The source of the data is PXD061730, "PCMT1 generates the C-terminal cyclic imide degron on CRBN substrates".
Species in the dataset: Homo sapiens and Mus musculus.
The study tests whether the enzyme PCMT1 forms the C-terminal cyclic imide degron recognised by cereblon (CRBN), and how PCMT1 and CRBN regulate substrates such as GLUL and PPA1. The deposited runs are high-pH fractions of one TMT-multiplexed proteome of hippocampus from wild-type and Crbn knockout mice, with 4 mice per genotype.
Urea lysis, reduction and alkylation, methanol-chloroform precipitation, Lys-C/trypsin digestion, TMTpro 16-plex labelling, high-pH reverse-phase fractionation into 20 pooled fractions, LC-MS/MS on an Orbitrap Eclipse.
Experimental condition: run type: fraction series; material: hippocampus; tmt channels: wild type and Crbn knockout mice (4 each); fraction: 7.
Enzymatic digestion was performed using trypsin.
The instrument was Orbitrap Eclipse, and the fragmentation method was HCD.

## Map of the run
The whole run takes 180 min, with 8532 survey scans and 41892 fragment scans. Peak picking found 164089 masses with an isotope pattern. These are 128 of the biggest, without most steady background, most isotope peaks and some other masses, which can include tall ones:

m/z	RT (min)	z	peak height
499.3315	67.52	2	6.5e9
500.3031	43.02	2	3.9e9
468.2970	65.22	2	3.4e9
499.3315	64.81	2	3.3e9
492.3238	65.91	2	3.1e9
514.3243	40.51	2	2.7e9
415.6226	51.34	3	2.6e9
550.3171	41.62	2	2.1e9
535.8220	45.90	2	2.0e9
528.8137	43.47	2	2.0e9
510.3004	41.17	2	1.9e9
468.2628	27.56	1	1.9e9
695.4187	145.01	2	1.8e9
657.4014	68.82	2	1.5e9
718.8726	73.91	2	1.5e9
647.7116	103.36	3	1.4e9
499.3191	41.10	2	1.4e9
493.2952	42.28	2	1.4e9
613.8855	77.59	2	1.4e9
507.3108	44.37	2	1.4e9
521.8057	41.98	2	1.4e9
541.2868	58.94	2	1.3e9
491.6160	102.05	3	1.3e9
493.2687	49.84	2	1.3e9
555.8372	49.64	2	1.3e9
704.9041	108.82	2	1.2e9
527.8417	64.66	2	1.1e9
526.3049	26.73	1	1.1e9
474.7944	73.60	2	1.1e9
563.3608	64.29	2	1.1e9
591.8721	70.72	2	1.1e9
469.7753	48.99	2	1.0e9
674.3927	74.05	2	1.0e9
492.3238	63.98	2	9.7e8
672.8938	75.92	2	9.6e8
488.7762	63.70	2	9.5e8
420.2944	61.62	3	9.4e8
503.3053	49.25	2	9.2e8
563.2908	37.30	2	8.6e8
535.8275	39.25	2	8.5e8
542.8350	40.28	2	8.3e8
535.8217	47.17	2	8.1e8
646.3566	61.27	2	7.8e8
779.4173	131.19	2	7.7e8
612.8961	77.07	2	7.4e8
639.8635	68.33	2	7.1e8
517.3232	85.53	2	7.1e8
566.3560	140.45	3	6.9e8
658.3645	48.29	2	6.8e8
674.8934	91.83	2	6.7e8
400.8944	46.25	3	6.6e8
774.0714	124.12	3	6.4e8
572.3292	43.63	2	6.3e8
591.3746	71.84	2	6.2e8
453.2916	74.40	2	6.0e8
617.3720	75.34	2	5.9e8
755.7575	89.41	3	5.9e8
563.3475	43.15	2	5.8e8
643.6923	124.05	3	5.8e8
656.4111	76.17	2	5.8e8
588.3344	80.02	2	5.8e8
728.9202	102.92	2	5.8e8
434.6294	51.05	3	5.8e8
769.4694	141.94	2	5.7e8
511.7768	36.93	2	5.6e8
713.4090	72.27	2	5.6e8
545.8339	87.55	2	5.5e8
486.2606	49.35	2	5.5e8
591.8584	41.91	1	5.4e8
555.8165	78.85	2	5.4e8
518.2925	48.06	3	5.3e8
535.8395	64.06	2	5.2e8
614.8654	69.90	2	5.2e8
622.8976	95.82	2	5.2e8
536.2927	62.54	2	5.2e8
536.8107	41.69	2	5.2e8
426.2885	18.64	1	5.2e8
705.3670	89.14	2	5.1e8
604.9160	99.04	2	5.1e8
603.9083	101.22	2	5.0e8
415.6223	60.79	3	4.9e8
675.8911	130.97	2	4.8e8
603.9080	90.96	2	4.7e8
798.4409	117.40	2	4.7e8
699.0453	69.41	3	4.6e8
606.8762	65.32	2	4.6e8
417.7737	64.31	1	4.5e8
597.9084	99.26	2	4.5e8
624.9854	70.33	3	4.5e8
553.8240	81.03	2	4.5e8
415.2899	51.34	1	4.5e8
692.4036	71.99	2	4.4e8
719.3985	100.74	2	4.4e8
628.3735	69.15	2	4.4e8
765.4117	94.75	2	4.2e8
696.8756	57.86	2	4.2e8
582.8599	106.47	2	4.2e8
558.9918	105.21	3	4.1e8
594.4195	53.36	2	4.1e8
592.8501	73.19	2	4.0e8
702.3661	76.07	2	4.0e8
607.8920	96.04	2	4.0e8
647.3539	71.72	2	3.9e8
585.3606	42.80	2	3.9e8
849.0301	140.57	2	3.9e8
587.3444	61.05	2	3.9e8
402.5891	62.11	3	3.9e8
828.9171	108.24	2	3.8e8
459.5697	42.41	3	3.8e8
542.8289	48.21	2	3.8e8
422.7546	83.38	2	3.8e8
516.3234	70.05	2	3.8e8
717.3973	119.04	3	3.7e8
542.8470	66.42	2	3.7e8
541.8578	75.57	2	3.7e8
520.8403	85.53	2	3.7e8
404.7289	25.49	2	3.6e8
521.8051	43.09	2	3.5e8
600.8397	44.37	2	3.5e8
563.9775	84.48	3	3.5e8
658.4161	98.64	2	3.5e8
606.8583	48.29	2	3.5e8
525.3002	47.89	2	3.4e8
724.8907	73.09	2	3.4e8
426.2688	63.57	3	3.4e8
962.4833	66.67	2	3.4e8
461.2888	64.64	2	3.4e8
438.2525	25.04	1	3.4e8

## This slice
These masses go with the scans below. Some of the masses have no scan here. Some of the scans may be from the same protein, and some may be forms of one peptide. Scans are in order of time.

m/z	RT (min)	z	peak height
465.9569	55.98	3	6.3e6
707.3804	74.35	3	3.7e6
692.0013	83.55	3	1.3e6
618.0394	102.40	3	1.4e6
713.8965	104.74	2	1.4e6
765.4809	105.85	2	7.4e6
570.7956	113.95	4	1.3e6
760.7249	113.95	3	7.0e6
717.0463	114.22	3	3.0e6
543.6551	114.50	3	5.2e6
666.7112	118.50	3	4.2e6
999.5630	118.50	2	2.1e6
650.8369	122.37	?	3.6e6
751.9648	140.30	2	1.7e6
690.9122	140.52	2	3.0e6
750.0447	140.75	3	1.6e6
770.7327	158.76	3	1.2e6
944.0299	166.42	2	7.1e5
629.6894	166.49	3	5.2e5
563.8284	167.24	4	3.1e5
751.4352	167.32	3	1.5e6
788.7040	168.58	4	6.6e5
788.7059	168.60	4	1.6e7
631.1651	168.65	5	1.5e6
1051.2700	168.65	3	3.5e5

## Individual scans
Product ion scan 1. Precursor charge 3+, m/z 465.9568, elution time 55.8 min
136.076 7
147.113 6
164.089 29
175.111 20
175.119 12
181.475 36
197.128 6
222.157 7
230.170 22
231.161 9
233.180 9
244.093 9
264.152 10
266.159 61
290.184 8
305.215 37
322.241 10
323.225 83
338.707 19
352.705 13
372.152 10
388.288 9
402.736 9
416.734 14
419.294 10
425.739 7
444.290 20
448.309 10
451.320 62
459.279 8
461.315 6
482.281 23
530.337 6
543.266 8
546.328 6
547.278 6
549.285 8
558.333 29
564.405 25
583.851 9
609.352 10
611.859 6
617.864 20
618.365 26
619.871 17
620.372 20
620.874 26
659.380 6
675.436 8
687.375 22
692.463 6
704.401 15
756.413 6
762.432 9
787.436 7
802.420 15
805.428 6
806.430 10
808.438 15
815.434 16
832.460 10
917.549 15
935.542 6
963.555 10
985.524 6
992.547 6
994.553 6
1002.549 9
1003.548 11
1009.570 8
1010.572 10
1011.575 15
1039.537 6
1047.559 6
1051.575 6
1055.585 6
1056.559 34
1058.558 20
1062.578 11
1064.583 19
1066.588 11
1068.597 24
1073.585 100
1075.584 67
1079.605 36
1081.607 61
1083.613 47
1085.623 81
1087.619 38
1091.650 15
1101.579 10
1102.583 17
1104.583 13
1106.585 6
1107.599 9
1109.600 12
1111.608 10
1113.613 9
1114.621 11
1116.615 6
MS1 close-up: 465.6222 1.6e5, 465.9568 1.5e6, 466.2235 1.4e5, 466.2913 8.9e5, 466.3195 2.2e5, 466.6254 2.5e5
Fragment matches: {"y1": 451.320, "y2": 564.405, "y4": 692.463, "y6": 935.542, "b1": 461.315, "b1++": 231.161, "b3": 704.401, "b3++": 352.705, "b5": 832.460, "b5++": 416.734, "y4-NH3": 675.436, "b3-NH3": 687.375, "b5-NH3": 815.434, "tag ion": 305.215}
Call: [TMTpro]-RQDAGLK[TMTpro]
Certainty: 0.80
From: Dapper homolog 2 (Dact2, Q7TN08), if the peptide is right

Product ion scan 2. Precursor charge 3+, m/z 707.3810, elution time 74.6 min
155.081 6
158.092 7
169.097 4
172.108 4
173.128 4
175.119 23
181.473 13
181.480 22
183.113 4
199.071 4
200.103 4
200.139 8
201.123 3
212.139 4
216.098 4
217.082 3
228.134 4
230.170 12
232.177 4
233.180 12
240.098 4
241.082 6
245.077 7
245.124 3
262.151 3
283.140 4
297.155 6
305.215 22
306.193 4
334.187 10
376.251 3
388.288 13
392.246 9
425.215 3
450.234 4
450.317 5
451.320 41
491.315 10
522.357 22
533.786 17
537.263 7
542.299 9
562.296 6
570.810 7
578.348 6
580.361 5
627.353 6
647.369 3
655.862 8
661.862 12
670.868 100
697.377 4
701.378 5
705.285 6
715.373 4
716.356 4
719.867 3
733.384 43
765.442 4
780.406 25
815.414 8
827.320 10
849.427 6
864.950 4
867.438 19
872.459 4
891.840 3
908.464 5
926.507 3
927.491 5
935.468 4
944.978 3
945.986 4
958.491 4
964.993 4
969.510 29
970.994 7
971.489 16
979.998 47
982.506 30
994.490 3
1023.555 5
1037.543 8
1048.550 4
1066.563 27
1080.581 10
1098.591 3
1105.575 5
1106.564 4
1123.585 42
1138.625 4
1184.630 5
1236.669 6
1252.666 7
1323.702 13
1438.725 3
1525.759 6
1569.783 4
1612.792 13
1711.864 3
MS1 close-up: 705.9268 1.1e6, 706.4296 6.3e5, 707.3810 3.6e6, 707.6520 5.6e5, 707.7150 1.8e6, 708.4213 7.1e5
Fragment matches: {"y1": 175.119, "y2": 262.151, "y4": 450.234, "y5": 537.263, "y7": 733.384, "y10++": 542.299, "y11++": 570.810, "y12++": 627.353, "y13++": 670.868, "y16++": 815.414, "y17++": 864.950, "b1": 392.246, "b2": 491.315, "b3": 578.348, "b5": 780.406, "b6": 867.438, "b8": 1037.543, "y1-NH3": 158.092, "y2-NH3": 245.124, "y7-H2O": 715.373, "y7-NH3": 716.356, "y8-NH3": 872.459, "y9-NH3": 969.510, "y10-NH3": 1066.563, "y10-NH3++": 533.786, "y11-NH3": 1123.585, "y11-NH3++": 562.296, "y12-NH3": 1236.669, "y13-NH3": 1323.702, "y13-H2O++": 661.862, "y14-NH3": 1438.725, "y14-NH3++": 719.867, "y15-NH3": 1525.759, "y16-NH3": 1612.792, "y17-NH3": 1711.864, "b4-H2O": 647.369, "b6-H2O": 849.427, "b17-NH3++": 964.993, "parent-H2O+++": 701.378, "internal GP": 155.081, "internal SL-CO": 173.128, "internal SL-H2O": 183.113, "internal SL": 201.123, "tag ion": 305.215}
Call: [TMTpro]-SVSSDSLGPPRPVSTSSR
Certainty: 0.99
From: Calmodulin-regulated spectrin-associated protein 3 (Camsap3, Q80VC9)

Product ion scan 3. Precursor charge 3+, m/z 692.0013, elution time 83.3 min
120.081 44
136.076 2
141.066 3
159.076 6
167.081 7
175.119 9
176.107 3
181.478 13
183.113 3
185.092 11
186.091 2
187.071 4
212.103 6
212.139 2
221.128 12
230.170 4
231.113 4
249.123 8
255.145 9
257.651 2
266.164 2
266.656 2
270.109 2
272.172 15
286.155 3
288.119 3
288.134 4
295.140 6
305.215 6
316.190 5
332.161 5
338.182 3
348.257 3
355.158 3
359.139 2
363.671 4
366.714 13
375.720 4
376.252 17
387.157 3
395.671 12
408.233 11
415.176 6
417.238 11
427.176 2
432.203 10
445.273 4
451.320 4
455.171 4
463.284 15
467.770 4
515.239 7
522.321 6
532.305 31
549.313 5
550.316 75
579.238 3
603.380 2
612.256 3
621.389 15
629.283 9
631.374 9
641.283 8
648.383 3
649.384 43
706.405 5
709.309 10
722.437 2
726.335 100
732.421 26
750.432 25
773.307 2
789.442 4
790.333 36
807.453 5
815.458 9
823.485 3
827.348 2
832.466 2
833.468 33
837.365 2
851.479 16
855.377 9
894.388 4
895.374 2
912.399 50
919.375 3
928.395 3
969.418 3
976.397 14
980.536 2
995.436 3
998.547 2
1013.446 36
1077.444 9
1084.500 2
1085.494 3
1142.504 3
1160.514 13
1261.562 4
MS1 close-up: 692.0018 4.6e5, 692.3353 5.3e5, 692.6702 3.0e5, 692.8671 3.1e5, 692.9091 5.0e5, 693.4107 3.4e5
Fragment matches: nothing assigned
Call: no reliable match
Part of the spectrum fits: [TMTpro]-ASSVTTFTGEPNM[Oxidation]C[Carbamidomethyl]PR (3+), giving y1 175.119, y2 272.172, y3 432.203, b2 463.284, b3 550.316, y4 579.238, b4 649.384, b5 750.432, y6 790.333, b6 851.479, y7 919.375, y8 976.397, b7 998.547, y9 1077.444

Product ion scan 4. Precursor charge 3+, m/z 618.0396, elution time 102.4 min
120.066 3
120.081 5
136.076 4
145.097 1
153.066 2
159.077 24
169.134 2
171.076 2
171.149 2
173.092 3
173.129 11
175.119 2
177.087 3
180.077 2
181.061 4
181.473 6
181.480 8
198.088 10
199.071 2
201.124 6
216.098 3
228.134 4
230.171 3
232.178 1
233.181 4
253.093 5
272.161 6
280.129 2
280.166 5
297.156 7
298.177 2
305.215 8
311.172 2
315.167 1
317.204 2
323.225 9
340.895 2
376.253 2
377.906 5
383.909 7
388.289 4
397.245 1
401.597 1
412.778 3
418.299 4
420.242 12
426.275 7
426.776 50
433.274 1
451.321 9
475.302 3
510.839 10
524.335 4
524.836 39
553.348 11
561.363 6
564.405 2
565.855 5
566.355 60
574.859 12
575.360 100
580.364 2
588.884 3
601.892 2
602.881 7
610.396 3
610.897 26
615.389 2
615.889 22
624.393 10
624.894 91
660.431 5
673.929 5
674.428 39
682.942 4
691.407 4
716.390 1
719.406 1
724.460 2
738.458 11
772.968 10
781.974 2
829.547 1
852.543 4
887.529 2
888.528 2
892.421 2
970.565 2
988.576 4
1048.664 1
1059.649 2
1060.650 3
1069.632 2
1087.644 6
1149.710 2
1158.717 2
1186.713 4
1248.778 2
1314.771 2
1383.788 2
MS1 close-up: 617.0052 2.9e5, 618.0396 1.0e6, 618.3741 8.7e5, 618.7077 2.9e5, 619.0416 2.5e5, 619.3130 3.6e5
Fragment matches: {"y1": 120.066, "y2": 177.087, "b1": 420.242, "b2": 852.543, "b2++": 426.776, "b3++": 475.302, "b4": 1048.664, "b4++": 524.836, "b5": 1149.710, "b5++": 575.360, "b6": 1248.778, "b6++": 624.894, "b7++": 674.428, "b8++": 738.458, "b9++": 781.974, "y2-H2O": 159.077, "y3-H2O": 272.161, "b5-H2O++": 566.355, "b6-H2O++": 615.889, "b9-H2O++": 772.968, "internal VT-CO": 173.129, "internal QS-H2O": 198.088, "internal VT": 201.124, "internal QS": 216.098, "internal VQ": 228.134, "internal PVT-H2O": 280.166, "internal VQS-H2O": 297.156, "internal PVT": 298.177, "internal VQS": 315.167, "internal PVTV": 397.245, "tag ion": 305.215}
Call: [TMTpro]-DK[TMTpro]PVTVVQSIGT
Certainty: 0.99
From: Hepatic and glial cell adhesion molecule (Hepacam, Q640R3)

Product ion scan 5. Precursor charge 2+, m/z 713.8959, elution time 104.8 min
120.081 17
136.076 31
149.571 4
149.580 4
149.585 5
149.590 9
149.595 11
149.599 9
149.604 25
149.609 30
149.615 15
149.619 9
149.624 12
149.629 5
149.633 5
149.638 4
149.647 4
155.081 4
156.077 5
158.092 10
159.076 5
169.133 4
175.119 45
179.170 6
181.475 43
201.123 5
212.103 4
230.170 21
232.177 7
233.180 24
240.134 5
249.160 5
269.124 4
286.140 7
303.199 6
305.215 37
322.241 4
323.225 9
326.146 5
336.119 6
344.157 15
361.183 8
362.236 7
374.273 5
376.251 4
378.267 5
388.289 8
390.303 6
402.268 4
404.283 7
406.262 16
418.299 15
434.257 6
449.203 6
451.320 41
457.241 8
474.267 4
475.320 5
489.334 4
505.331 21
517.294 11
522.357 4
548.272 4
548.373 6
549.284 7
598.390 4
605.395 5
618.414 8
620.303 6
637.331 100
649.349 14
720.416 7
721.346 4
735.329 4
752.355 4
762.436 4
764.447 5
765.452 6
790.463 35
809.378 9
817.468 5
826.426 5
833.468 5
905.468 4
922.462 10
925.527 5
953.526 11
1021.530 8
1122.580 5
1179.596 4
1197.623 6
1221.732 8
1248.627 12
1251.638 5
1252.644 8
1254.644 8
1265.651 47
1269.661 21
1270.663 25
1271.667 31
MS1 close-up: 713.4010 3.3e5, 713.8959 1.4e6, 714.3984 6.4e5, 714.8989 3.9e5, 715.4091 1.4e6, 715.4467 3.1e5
Fragment matches: {"y1": 175.119, "y3": 361.183, "y4": 474.267, "y5": 637.331, "y6": 752.355, "y7": 809.378, "y8": 922.462, "y9": 1021.530, "b1": 406.262, "b2": 505.331, "b3": 618.414, "b5": 790.463, "b6": 953.526, "y1-NH3": 158.092, "y3-NH3": 344.157, "y4-NH3": 457.241, "y5-NH3": 620.303, "y6-NH3": 735.329, "a1": 378.267, "a6": 925.527, "internal IGD": 286.140, "internal GDY": 336.119, "internal IGDY": 449.203, "imm(Y)": 136.076, "tag ion": 305.215}
Call: [TMTpro]-TVIGDYLGER
Certainty: 0.99
From: Cytohesin-3 (Cyth3, O08967)

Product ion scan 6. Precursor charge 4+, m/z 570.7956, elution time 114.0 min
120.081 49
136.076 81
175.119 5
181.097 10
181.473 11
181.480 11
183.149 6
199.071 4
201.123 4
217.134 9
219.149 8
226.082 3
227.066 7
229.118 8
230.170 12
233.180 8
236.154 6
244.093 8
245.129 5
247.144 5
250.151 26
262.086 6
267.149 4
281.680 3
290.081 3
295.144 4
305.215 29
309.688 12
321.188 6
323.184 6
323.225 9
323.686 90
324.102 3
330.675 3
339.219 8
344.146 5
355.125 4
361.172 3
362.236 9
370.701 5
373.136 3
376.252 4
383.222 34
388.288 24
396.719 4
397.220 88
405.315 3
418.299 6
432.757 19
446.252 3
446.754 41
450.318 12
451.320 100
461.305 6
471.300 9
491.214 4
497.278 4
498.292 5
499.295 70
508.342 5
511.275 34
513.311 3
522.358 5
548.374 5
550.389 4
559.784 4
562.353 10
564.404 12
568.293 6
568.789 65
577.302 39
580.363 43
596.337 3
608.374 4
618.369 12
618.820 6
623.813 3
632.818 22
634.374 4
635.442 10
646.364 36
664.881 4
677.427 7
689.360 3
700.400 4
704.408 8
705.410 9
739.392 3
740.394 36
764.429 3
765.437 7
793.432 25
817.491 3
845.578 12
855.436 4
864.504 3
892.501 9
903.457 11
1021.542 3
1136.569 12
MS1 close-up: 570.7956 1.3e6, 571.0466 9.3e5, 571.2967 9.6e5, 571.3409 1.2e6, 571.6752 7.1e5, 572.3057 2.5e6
Fragment matches: {"y1": 451.320, "y2": 580.363, "y3": 740.394, "y3++": 370.701, "y4": 903.457, "b1": 362.236, "b2": 499.295, "b2++": 250.151, "b3": 646.364, "b3++": 323.686, "b4": 793.432, "b4++": 397.220, "b5": 892.501, "b5++": 446.754, "b6": 1021.542, "b6++": 511.275, "b7": 1136.569, "b7++": 568.789, "b8++": 632.818, "b9++": 689.360, "y2-H2O": 562.353, "y2-H2O++": 281.680, "b7-H2O++": 559.784, "b8-H2O++": 623.813, "a2": 471.300, "a3": 618.369, "a4": 765.437, "a5": 864.504, "internal VE-CO": 201.123, "internal FV-CO": 219.149, "internal VE": 229.118, "internal DQ": 244.093, "internal FV": 247.144, "internal C[Carbamidomethyl]E-CO": 262.086, "internal FF-CO": 267.149, "internal C[Carbamidomethyl]E": 290.081, "internal FF": 295.144, "internal YC[Carbamidomethyl]": 324.102, "internal VED": 344.146, "internal EDQ-H2O": 355.125, "internal EDQ": 373.136, "internal FVED": 491.214, "imm(F)": 120.081, "imm(Y)": 136.076, "tag ion": 305.215}
Call: [TMTpro]-GHFFVEDQIYC[Carbamidomethyl]EK[TMTpro]
Certainty: 0.99
From: PDZ and LIM domain protein 1 (Pdlim1, O70400)

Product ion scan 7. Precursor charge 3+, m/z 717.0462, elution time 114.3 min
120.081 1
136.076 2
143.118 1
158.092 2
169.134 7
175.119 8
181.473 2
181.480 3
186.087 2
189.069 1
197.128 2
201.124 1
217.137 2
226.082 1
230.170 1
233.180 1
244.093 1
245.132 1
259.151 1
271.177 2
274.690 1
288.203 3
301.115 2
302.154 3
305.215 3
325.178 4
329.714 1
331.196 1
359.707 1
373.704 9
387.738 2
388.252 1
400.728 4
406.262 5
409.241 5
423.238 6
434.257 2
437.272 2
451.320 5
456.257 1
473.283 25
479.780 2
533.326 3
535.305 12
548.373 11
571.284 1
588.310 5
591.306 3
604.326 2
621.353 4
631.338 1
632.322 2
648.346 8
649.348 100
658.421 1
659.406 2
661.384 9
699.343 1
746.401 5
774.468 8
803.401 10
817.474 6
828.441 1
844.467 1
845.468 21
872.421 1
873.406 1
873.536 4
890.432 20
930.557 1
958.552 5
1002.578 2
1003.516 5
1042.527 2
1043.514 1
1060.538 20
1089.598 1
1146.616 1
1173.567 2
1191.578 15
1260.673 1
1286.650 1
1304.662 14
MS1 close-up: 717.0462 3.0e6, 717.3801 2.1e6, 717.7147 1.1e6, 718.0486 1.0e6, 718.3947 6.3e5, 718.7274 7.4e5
Fragment matches: {"y1": 175.119, "y2": 288.203, "y4": 473.283, "y5": 588.310, "y7": 803.401, "y8": 890.432, "y9": 1003.516, "y10": 1060.538, "y11": 1191.578, "y12": 1304.662, "b1": 406.262, "b2": 535.305, "b3": 649.348, "b4": 746.401, "b5": 845.468, "b6": 958.552, "b7": 1089.598, "b8": 1146.616, "y1-NH3": 158.092, "y2-NH3": 271.177, "y4-NH3": 456.257, "y5-NH3": 571.284, "y6-NH3": 699.343, "y8-NH3": 873.406, "y10-H2O": 1042.527, "y10-NH3": 1043.514, "y11-H2O": 1173.567, "y12-H2O": 1286.650, "b3-H2O": 631.338, "b3-NH3": 632.322, "b5-NH3": 828.441, "a3": 621.353, "a5": 817.474, "a6": 930.557, "internal PV-CO": 169.134, "internal GQ": 186.087, "internal MG": 189.069, "internal PV": 197.128, "internal LS": 201.124, "internal IM-CO": 217.137, "internal EN-H2O": 226.082, "internal EN": 244.093, "internal IM": 245.132, "internal QN[Deamidated]G": 301.115, "internal IMG": 302.154, "tag ion": 305.215}
Call: [TMTpro]-TENPVIMGLSSQN[Deamidated]GQLR
Certainty: 0.99
From: Probable ATP-dependent RNA helicase DDX6 (Ddx6, P54823)

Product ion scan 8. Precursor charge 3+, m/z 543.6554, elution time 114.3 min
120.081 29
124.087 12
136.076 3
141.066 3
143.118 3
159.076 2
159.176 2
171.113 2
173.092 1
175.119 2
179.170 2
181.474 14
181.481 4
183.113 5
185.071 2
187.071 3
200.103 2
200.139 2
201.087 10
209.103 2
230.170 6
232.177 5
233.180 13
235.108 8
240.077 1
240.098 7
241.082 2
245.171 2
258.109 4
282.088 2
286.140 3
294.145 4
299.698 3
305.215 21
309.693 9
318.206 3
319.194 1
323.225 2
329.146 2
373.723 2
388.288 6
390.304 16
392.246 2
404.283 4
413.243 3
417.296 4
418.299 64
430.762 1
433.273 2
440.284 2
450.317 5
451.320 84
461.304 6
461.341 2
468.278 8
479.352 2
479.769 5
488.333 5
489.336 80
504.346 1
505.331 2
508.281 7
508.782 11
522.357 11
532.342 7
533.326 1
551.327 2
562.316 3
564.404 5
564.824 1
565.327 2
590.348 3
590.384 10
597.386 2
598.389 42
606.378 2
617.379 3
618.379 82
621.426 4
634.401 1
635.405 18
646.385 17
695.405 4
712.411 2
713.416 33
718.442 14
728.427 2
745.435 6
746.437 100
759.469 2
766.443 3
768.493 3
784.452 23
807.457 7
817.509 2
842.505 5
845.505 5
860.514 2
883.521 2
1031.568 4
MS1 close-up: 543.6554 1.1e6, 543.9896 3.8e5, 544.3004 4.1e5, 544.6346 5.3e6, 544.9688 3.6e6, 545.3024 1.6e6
Fragment matches: {"y1": 451.320, "y2": 598.389, "y2++": 299.698, "y3": 713.416, "y4": 784.452, "y5": 883.521, "b1": 418.299, "b2": 489.336, "b3": 618.379, "b4": 746.437, "b5": 845.505, "b7": 1031.568, "y3-H2O": 695.405, "y4-H2O": 766.443, "b4-H2O": 728.427, "a1": 390.304, "a2": 461.341, "a3": 590.384, "a4": 718.442, "a5": 817.509, "internal VA-CO": 143.118, "internal AD-CO": 159.076, "internal VA": 171.113, "internal AE-CO": 173.092, "internal AD": 187.071, "internal AE": 201.087, "internal EQ-H2O": 240.098, "internal EQ": 258.109, "internal VAD": 286.140, "internal AEQ": 329.146, "imm(F)": 120.081, "tag ion": 305.215}
Call: [TMTpro]-IAEQVADFK[TMTpro]
Certainty: 0.99
From: Catenin alpha-3 (Ctnna3, Q65CL1)

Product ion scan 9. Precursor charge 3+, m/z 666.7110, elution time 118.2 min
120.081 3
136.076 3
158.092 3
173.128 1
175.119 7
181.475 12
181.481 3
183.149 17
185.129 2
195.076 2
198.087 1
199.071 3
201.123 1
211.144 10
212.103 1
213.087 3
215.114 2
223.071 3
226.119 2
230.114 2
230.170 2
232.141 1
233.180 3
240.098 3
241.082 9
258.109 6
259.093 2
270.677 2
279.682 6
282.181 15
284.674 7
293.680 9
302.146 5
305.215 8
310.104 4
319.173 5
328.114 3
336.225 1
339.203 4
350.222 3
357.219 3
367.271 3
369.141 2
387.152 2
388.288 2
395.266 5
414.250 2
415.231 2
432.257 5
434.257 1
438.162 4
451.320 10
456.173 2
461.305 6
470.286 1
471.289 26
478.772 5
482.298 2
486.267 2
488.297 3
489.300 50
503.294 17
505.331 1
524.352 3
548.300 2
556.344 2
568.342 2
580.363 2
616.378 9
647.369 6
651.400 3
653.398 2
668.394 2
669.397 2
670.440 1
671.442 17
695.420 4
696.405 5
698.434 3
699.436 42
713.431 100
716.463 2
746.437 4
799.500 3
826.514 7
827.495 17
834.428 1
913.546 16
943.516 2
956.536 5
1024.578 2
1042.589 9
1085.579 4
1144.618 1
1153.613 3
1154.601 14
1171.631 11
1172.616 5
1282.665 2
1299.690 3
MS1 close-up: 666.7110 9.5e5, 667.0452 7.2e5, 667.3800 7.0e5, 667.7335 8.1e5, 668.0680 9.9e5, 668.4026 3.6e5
Fragment matches: {"y1": 175.119, "y2": 232.141, "y3": 319.173, "y4": 432.257, "y5": 503.294, "y6": 616.378, "y7": 713.431, "y7++": 357.219, "y8": 826.514, "y9": 913.546, "y10": 1042.589, "y11": 1171.631, "y12": 1299.690, "b2": 489.300, "b4": 699.436, "b5": 827.495, "b6": 956.536, "b7": 1085.579, "b8": 1172.616, "y1-NH3": 158.092, "y2-NH3": 215.114, "y3-NH3": 302.146, "y4-H2O": 414.250, "y4-NH3": 415.231, "y5-NH3": 486.267, "y7-H2O": 695.420, "y7-NH3": 696.405, "y10-H2O": 1024.578, "y11-H2O": 1153.613, "y12-NH3": 1282.665, "b2-H2O": 471.289, "b3-H2O": 568.342, "b8-H2O": 1154.601, "a2": 461.305, "a4": 671.442, "a5": 799.500, "a8": 1144.618, "internal SI-CO": 173.128, "internal PI-CO": 183.149, "internal IA": 185.129, "internal SI": 201.123, "internal PI": 211.144, "internal QE-CO": 230.114, "internal QE-H2O": 240.098, "internal EE-H2O": 241.082, "internal QE": 258.109, "internal EE": 259.093, "internal PIA": 282.181, "internal PIQ": 339.203, "internal QEE-H2O": 369.141, "internal QEE": 387.152, "internal IPIA": 395.266, "internal PIALS": 482.298, "tag ion": 305.215}
Call: [TMTpro]-PSPIQEESIPIALSGR
Certainty: 0.99
From: Probable ATP-dependent RNA helicase DDX6 (Ddx6, P54823)

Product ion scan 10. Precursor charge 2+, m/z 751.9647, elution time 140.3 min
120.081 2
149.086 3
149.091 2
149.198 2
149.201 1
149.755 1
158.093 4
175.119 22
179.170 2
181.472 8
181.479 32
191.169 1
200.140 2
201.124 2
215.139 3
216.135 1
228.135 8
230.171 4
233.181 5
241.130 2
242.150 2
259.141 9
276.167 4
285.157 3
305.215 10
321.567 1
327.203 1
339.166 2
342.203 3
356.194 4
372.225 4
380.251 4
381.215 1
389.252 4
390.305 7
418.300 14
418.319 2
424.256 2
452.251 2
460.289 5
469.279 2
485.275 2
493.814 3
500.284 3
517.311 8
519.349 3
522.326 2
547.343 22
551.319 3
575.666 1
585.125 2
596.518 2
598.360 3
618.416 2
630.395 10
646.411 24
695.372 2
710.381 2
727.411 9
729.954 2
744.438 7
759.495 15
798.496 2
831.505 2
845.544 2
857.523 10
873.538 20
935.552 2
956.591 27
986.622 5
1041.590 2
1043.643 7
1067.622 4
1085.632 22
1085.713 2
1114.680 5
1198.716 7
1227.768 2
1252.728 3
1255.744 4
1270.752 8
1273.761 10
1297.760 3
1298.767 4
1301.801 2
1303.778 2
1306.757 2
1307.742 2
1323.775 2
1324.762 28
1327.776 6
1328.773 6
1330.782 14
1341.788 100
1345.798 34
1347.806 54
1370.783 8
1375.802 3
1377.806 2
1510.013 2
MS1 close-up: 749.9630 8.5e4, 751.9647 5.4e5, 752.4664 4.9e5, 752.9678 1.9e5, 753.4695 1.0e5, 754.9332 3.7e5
Fragment matches: {"y1": 175.119, "y2": 276.167, "y3": 389.252, "y4": 460.289, "y5": 517.311, "y6": 630.395, "y7": 744.438, "y8": 857.523, "y9": 956.591, "y10": 1085.632, "b1": 418.300, "b2": 547.343, "b3": 646.411, "b4": 759.495, "b5": 873.538, "b6": 986.622, "b7": 1043.643, "b8": 1114.680, "b9": 1227.768, "y1-NH3": 158.093, "y2-NH3": 259.141, "y3-NH3": 372.225, "y5-NH3": 500.284, "y7-NH3": 727.411, "y10-H2O": 1067.622, "a1": 390.305, "a2": 519.349, "a3": 618.416, "a5": 845.544, "internal LGA": 242.150, "internal NLG": 285.157, "internal VLN": 327.203, "internal EVL": 342.203, "internal NLGA": 356.194, "tag ion": 305.215}
Call: [TMTpro]-LEVLNLGALTR
Certainty: 0.99
From: PH domain leucine-rich repeat-containing protein phosphatase 2 (Phlpp2, Q8BXA7)

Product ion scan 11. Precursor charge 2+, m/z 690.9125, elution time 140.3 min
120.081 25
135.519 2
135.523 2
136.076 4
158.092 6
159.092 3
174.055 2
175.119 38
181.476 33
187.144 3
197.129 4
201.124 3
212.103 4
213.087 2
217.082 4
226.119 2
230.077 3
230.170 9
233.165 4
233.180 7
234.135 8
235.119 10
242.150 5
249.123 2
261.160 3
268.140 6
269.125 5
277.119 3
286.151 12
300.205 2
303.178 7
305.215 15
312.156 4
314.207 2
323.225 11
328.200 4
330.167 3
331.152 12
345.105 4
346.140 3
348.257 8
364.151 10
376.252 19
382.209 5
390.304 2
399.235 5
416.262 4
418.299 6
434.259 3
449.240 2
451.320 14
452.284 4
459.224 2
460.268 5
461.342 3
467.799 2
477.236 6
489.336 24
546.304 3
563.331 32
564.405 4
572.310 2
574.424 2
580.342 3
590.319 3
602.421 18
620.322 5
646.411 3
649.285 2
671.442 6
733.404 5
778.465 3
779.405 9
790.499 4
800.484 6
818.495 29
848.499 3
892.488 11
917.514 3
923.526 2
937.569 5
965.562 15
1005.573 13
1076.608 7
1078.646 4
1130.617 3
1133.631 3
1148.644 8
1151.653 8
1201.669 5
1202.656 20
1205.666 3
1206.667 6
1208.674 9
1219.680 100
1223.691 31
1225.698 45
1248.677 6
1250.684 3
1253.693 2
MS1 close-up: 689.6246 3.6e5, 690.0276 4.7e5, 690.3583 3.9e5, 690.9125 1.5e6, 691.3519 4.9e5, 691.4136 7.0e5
Fragment matches: {"y1": 175.119, "y2": 303.178, "y3": 416.262, "y4": 563.331, "y6": 779.405, "y7": 892.488, "y8": 1005.573, "b1": 376.252, "b2": 489.336, "b3": 602.421, "b5": 818.495, "b6": 965.562, "b7": 1078.646, "y1-NH3": 158.092, "y2-NH3": 286.151, "y3-NH3": 399.235, "y4-NH3": 546.304, "b4-H2O": 671.442, "b5-H2O": 800.484, "a1": 348.257, "a2": 461.342, "a3": 574.424, "a5": 790.499, "a6": 937.569, "internal LSE-H2O": 312.156, "internal LLS": 314.207, "internal LSE": 330.167, "internal SEF-H2O": 346.140, "internal SEF": 364.151, "internal LSEF": 477.236, "imm(F)": 120.081, "tag ion": 305.215}
Call: [TMTpro]-ALLSEFLQR
Certainty: 0.99
From: Cytochrome b5 reductase 4 (Cyb5r4, Q3TDX8)

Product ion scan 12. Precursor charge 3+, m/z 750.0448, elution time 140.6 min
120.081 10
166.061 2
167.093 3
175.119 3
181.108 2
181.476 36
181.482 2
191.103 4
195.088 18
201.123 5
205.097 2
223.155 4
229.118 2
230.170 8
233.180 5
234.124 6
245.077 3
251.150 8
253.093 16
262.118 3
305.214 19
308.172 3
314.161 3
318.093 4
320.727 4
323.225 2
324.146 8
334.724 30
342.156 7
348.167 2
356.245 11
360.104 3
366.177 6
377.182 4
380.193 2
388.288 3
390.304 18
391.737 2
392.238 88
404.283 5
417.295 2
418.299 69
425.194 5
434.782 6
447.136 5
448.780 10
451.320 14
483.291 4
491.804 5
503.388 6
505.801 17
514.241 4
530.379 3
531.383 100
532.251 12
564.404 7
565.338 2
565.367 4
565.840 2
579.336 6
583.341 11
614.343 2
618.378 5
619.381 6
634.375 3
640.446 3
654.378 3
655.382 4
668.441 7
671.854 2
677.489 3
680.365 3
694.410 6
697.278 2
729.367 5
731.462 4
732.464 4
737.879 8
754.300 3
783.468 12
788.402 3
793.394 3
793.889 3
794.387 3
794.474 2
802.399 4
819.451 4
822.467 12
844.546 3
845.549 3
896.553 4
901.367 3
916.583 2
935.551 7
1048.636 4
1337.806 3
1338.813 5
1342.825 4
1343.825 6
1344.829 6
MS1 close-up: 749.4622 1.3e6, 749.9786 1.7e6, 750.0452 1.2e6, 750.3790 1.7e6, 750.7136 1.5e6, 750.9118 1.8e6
Fragment matches: {"y2": 191.103, "y5": 532.251, "b1": 418.299, "b2": 531.383, "b3": 668.441, "b3++": 334.724, "b4": 783.468, "b4++": 392.238, "b5": 896.553, "b5++": 448.780, "b6++": 505.801, "b7++": 579.336, "b9++": 680.365, "b10++": 737.879, "b11++": 802.399, "y4-H2O": 377.182, "y5-H2O": 514.241, "b8-NH3++": 614.343, "b9-NH3++": 671.854, "b10-NH3++": 729.367, "b11-H2O++": 793.394, "b11-NH3++": 793.889, "a1": 390.304, "a2": 503.388, "a3": 640.446, "internal HG-CO": 167.093, "internal HG": 195.088, "internal DL-CO": 201.123, "internal GF": 205.097, "internal LH-CO": 223.155, "internal DL": 229.118, "internal NF-CO": 234.124, "internal DE": 245.077, "internal LH": 251.150, "internal HD": 253.093, "internal NF": 262.118, "internal IHG": 308.172, "internal SDD": 318.093, "internal HGF": 342.156, "internal DDE": 360.104, "internal LHD": 366.177, "internal EIH": 380.193, "internal SDDE": 447.136, "imm(F)": 120.081, "tag ion": 305.214, "b11-NH3++ isotope": 794.387}
Call: [TMTpro]-LLHDLNFSDDEIHGFTA
Certainty: 0.99
From: Cytochrome b5 reductase 4 (Cyb5r4, Q3TDX8)

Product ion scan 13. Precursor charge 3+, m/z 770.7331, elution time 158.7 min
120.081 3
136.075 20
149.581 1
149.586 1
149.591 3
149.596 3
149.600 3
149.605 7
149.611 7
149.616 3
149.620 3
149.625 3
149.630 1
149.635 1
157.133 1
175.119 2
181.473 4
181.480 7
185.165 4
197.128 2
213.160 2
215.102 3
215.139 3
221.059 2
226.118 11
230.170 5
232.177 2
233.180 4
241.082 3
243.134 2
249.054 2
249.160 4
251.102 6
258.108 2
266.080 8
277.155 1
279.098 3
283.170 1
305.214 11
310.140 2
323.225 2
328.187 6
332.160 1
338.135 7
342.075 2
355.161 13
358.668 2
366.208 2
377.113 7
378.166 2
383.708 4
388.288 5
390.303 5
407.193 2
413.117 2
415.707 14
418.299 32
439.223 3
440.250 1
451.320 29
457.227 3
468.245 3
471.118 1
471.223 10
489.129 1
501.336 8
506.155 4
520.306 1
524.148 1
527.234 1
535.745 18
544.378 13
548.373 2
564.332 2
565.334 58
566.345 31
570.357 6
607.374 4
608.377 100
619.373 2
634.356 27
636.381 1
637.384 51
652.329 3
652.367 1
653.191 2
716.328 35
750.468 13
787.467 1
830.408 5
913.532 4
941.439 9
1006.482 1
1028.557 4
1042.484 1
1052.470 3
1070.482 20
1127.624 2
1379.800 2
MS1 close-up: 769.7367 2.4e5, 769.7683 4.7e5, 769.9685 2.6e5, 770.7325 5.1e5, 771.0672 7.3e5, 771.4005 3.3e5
Fragment matches: {"y1": 451.320, "y2": 566.345, "y3": 637.384, "y4": 750.468, "y5": 913.532, "y6": 1028.557, "y7": 1127.624, "b1": 418.299, "b2": 565.334, "b3": 716.328, "b5": 941.439, "b6": 1070.482, "y3-H2O": 619.373, "b2-CH4SO": 501.336, "b3-CH4SO": 652.329, "b6-CH4SO": 1006.482, "b6-H2O": 1052.470, "a1": 390.303, "a6": 1042.484, "internal IV-CO": 185.165, "internal IV": 213.160, "internal VD": 215.102, "internal EI-CO": 215.139, "internal C[Trioxidation]P-CO": 221.059, "internal PQ": 226.118, "internal EI": 243.134, "internal C[Trioxidation]P": 249.054, "internal YI-CO": 249.160, "internal DY-CO": 251.102, "internal QE": 258.108, "internal YI": 277.155, "internal DY": 279.098, "internal IVD": 328.187, "internal PQE": 355.161, "internal C[Trioxidation]PQ": 377.113, "internal VDY": 378.166, "internal EIVD": 457.227, "internal PQEI": 468.245, "internal C[Trioxidation]PQE": 506.155, "internal M[Oxidation]C[Trioxidation]PQ": 524.148, "imm(Y)": 136.075, "tag ion": 305.214}
Call: [TMTpro]-LM[Oxidation]C[Trioxidation]PQEIVDYIADK[TMTpro]
Certainty: 0.90
From: Acyl carrier protein, mitochondrial (Ndufab1, Q9CR21)

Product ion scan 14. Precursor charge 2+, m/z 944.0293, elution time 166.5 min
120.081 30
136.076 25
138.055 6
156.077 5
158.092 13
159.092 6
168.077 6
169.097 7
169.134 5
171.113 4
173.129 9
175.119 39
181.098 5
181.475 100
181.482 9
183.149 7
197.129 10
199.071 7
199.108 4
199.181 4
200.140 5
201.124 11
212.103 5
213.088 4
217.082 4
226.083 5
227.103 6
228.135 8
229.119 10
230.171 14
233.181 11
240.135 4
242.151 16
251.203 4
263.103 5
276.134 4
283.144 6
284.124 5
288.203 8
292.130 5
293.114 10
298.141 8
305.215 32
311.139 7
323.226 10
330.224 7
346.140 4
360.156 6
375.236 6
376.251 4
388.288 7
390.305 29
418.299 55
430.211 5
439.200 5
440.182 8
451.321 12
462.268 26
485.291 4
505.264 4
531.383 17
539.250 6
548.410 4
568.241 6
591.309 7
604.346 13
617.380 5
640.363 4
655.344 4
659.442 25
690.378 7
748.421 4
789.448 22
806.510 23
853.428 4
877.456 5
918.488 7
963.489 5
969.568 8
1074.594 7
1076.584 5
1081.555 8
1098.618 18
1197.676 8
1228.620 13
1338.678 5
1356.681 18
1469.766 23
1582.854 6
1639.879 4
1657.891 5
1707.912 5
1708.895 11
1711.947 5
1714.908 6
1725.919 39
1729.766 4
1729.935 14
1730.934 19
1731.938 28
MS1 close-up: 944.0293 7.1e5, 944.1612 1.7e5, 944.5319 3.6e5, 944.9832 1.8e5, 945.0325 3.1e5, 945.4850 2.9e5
Fragment matches: {"y1": 175.119, "y2": 288.203, "y3": 375.236, "y4": 462.268, "y5": 591.309, "y6": 690.378, "y7": 789.448, "y8": 918.488, "y9": 1081.555, "y10": 1228.620, "y11": 1356.681, "y12": 1469.766, "b1": 418.299, "b2": 531.383, "b3": 659.442, "b4": 806.510, "b5": 969.568, "b6": 1098.618, "b7": 1197.676, "y1-NH3": 158.092, "y11-H2O": 1338.678, "a1": 390.305, "internal QFY": 439.200, "internal FYE": 440.182, "internal FYEV": 539.250, "internal QFYE": 568.241, "imm(F)": 120.081, "imm(Y)": 136.076, "tag ion": 305.215}
Call: [TMTpro]-LIQFYEVVESSLR
Certainty: 0.99
From: Spermatogenesis-associated protein 2 (Spata2, Q8K004)

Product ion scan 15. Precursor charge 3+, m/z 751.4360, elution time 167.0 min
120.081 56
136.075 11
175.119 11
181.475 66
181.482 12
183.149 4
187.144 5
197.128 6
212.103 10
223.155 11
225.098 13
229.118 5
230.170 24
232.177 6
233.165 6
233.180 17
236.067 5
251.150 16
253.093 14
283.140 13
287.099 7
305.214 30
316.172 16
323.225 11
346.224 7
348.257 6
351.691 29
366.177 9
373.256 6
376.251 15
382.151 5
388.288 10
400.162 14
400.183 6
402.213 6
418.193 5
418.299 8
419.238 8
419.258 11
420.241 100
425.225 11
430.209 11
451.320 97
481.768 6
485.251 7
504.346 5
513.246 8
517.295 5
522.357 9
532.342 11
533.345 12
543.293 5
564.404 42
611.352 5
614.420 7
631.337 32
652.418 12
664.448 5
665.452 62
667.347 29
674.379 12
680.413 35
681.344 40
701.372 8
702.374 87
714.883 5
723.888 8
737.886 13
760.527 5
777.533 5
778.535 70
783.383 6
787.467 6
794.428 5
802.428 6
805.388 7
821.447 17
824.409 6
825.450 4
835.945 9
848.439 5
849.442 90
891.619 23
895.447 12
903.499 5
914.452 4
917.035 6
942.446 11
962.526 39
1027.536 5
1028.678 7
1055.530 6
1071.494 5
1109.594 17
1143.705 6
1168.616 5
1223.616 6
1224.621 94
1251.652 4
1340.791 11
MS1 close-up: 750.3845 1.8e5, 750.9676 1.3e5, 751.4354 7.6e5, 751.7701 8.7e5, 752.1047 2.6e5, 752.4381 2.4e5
Fragment matches: {"y1": 451.320, "y2": 564.404, "y3": 665.452, "y4": 778.535, "y5": 891.619, "y6": 1028.678, "y7": 1143.705, "y13++": 917.035, "b1": 420.241, "b2": 517.295, "b3": 631.337, "b4": 702.374, "b5": 849.442, "b6": 962.526, "b7": 1109.594, "b8": 1224.621, "b9++": 681.344, "b10++": 737.886, "b11++": 794.428, "y4-H2O": 760.527, "b12-H2O++": 835.945, "a4": 674.379, "a5": 821.447, "internal PN": 212.103, "internal HL-CO": 223.155, "internal DH-CO": 225.098, "internal HL": 251.150, "internal DH": 253.093, "internal PNA": 283.140, "internal DHL": 366.177, "internal FDH": 400.162, "internal PNAF": 430.209, "internal LFDH": 513.246, "internal PNAFL": 543.293, "imm(F)": 120.081, "tag ion": 305.214}
Call: [TMTpro]-DPNAFLFDHLLTLK[TMTpro]
Certainty: 0.99
From: Eukaryotic translation initiation factor 3 subunit M (Eif3m, Q99JX4)

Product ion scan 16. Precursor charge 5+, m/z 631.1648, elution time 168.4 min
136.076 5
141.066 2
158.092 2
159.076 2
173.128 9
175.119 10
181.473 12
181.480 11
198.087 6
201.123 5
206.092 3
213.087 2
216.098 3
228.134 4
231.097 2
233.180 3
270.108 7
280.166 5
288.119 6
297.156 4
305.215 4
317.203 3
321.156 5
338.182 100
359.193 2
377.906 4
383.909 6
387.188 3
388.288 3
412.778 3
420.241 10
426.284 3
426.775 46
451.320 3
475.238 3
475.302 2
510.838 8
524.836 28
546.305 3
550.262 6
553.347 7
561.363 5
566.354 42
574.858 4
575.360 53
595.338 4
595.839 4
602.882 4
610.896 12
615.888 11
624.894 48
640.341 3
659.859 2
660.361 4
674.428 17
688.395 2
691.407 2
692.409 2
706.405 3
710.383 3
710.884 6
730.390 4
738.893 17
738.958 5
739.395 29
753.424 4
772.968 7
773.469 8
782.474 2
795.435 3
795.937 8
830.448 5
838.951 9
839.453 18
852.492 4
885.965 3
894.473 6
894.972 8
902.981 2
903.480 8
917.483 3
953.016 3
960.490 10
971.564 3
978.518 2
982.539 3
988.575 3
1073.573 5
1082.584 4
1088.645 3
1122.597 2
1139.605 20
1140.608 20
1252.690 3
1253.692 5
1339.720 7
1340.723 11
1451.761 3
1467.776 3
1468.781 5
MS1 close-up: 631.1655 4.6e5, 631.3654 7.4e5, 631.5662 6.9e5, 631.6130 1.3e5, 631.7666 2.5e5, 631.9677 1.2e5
Against scan 4, this peptide measures about 1299.69 Da heavier. Recurring here: scan 4's b1, b2++, b3++, b4++, b5++, b6++ and b7++.
Fragment matches: {"y1": 175.119, "y2": 338.182, "y4": 550.262, "y10++": 595.338, "y11++": 659.859, "y12++": 710.383, "y13++": 738.893, "y14++": 795.435, "y15++": 838.951, "y16++": 902.981, "b1": 420.241, "b2++": 426.775, "b3++": 475.302, "b4++": 524.836, "b5++": 575.360, "b6++": 624.894, "b7++": 674.428, "y1-NH3": 158.092, "y2-NH3": 321.156, "y8-NH3": 960.490, "y9-NH3": 1073.573, "y16-NH3++": 894.473, "b5-H2O++": 566.354, "b6-H2O++": 615.888, "b9-H2O++": 772.968, "internal GT-H2O": 141.066, "internal GT": 159.076, "internal VT-CO": 173.128, "internal QS-H2O": 198.087, "internal VT": 201.123, "internal PD": 213.087, "internal QS": 216.098, "internal VQ": 228.134, "internal TE": 231.097, "internal GTE-H2O": 270.108, "internal GTE": 288.119, "internal SIGT": 359.193, "internal GTEV": 387.188, "imm(Y)": 136.076, "tag ion": 305.215, "y10++ isotope": 595.839, "y13++ isotope": 739.395, "b9-H2O++ isotope": 773.469, "y16-NH3++ isotope": 894.972}
Call: [TMTpro]-DK[TMTpro]PVTVVQSIGTEVIGTLRPDYR
Certainty: 0.99
From: Hepatic and glial cell adhesion molecule (Hepacam, Q640R3)

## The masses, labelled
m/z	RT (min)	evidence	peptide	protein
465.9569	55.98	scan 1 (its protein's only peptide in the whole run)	[TMTpro]-RQDAGLK[TMTpro] (uncertain)	Dact2, if the peptide is right (rests on one peptide)
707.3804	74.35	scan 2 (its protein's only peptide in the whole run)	[TMTpro]-SVSSDSLGPPRPVSTSSR	Camsap3 (rests on one peptide)
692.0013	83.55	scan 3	unlabelled	-
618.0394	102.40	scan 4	[TMTpro]-DK[TMTpro]PVTVVQSIGT	Hepacam
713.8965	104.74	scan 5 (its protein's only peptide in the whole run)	[TMTpro]-TVIGDYLGER	Cyth3 (rests on one peptide)
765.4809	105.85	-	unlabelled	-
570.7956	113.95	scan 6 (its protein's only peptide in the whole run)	[TMTpro]-GHFFVEDQIYC[Carbamidomethyl]EK[TMTpro]	Pdlim1 (rests on one peptide)
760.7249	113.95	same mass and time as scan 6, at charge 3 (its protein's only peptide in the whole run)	[TMTpro]-GHFFVEDQIYC[Carbamidomethyl]EK[TMTpro]	Pdlim1 (rests on one peptide)
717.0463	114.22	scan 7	[TMTpro]-TENPVIMGLSSQN[Deamidated]GQLR	Ddx6
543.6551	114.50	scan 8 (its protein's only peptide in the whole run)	[TMTpro]-IAEQVADFK[TMTpro]	Ctnna3 (rests on one peptide)
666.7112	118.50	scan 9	[TMTpro]-PSPIQEESIPIALSGR	Ddx6
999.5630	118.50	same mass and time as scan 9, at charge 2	[TMTpro]-PSPIQEESIPIALSGR	Ddx6
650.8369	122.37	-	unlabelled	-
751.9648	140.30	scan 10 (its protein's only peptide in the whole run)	[TMTpro]-LEVLNLGALTR	Phlpp2 (rests on one peptide)
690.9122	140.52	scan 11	[TMTpro]-ALLSEFLQR	Cyb5r4
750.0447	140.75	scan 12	[TMTpro]-LLHDLNFSDDEIHGFTA	Cyb5r4
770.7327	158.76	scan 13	[TMTpro]-LM[Oxidation]C[Trioxidation]PQEIVDYIADK[TMTpro]	Ndufab1
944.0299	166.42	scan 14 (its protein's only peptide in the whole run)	[TMTpro]-LIQFYEVVESSLR	Spata2 (rests on one peptide)
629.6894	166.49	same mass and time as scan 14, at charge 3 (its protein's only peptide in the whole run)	[TMTpro]-LIQFYEVVESSLR	Spata2 (rests on one peptide)
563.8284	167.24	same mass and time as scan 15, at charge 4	[TMTpro]-DPNAFLFDHLLTLK[TMTpro]	Eif3m
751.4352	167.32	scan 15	[TMTpro]-DPNAFLFDHLLTLK[TMTpro]	Eif3m
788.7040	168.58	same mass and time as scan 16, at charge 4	[TMTpro]-DK[TMTpro]PVTVVQSIGTEVIGTLRPDYR	Hepacam
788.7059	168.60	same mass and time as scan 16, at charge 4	[TMTpro]-DK[TMTpro]PVTVVQSIGTEVIGTLRPDYR	Hepacam
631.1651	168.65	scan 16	[TMTpro]-DK[TMTpro]PVTVVQSIGTEVIGTLRPDYR	Hepacam
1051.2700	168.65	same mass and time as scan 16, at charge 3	[TMTpro]-DK[TMTpro]PVTVVQSIGTEVIGTLRPDYR	Hepacam

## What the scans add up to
- Scans 4 and 16: 2 peptides of Hepatic and glial cell adhesion molecule (Hepacam, Q640R3). These scans cover residues 74-96 of its 418 residues.
- Scans 7 and 9: 2 peptides of Probable ATP-dependent RNA helicase DDX6 (Ddx6, P54823). These scans cover residues 6-22 and 119-134 of its 483 residues.
- Scans 11 and 12: 2 peptides of Cytochrome b5 reductase 4 (Cyb5r4, Q3TDX8). These scans cover residues 480-488 and 512-528 of its 528 residues.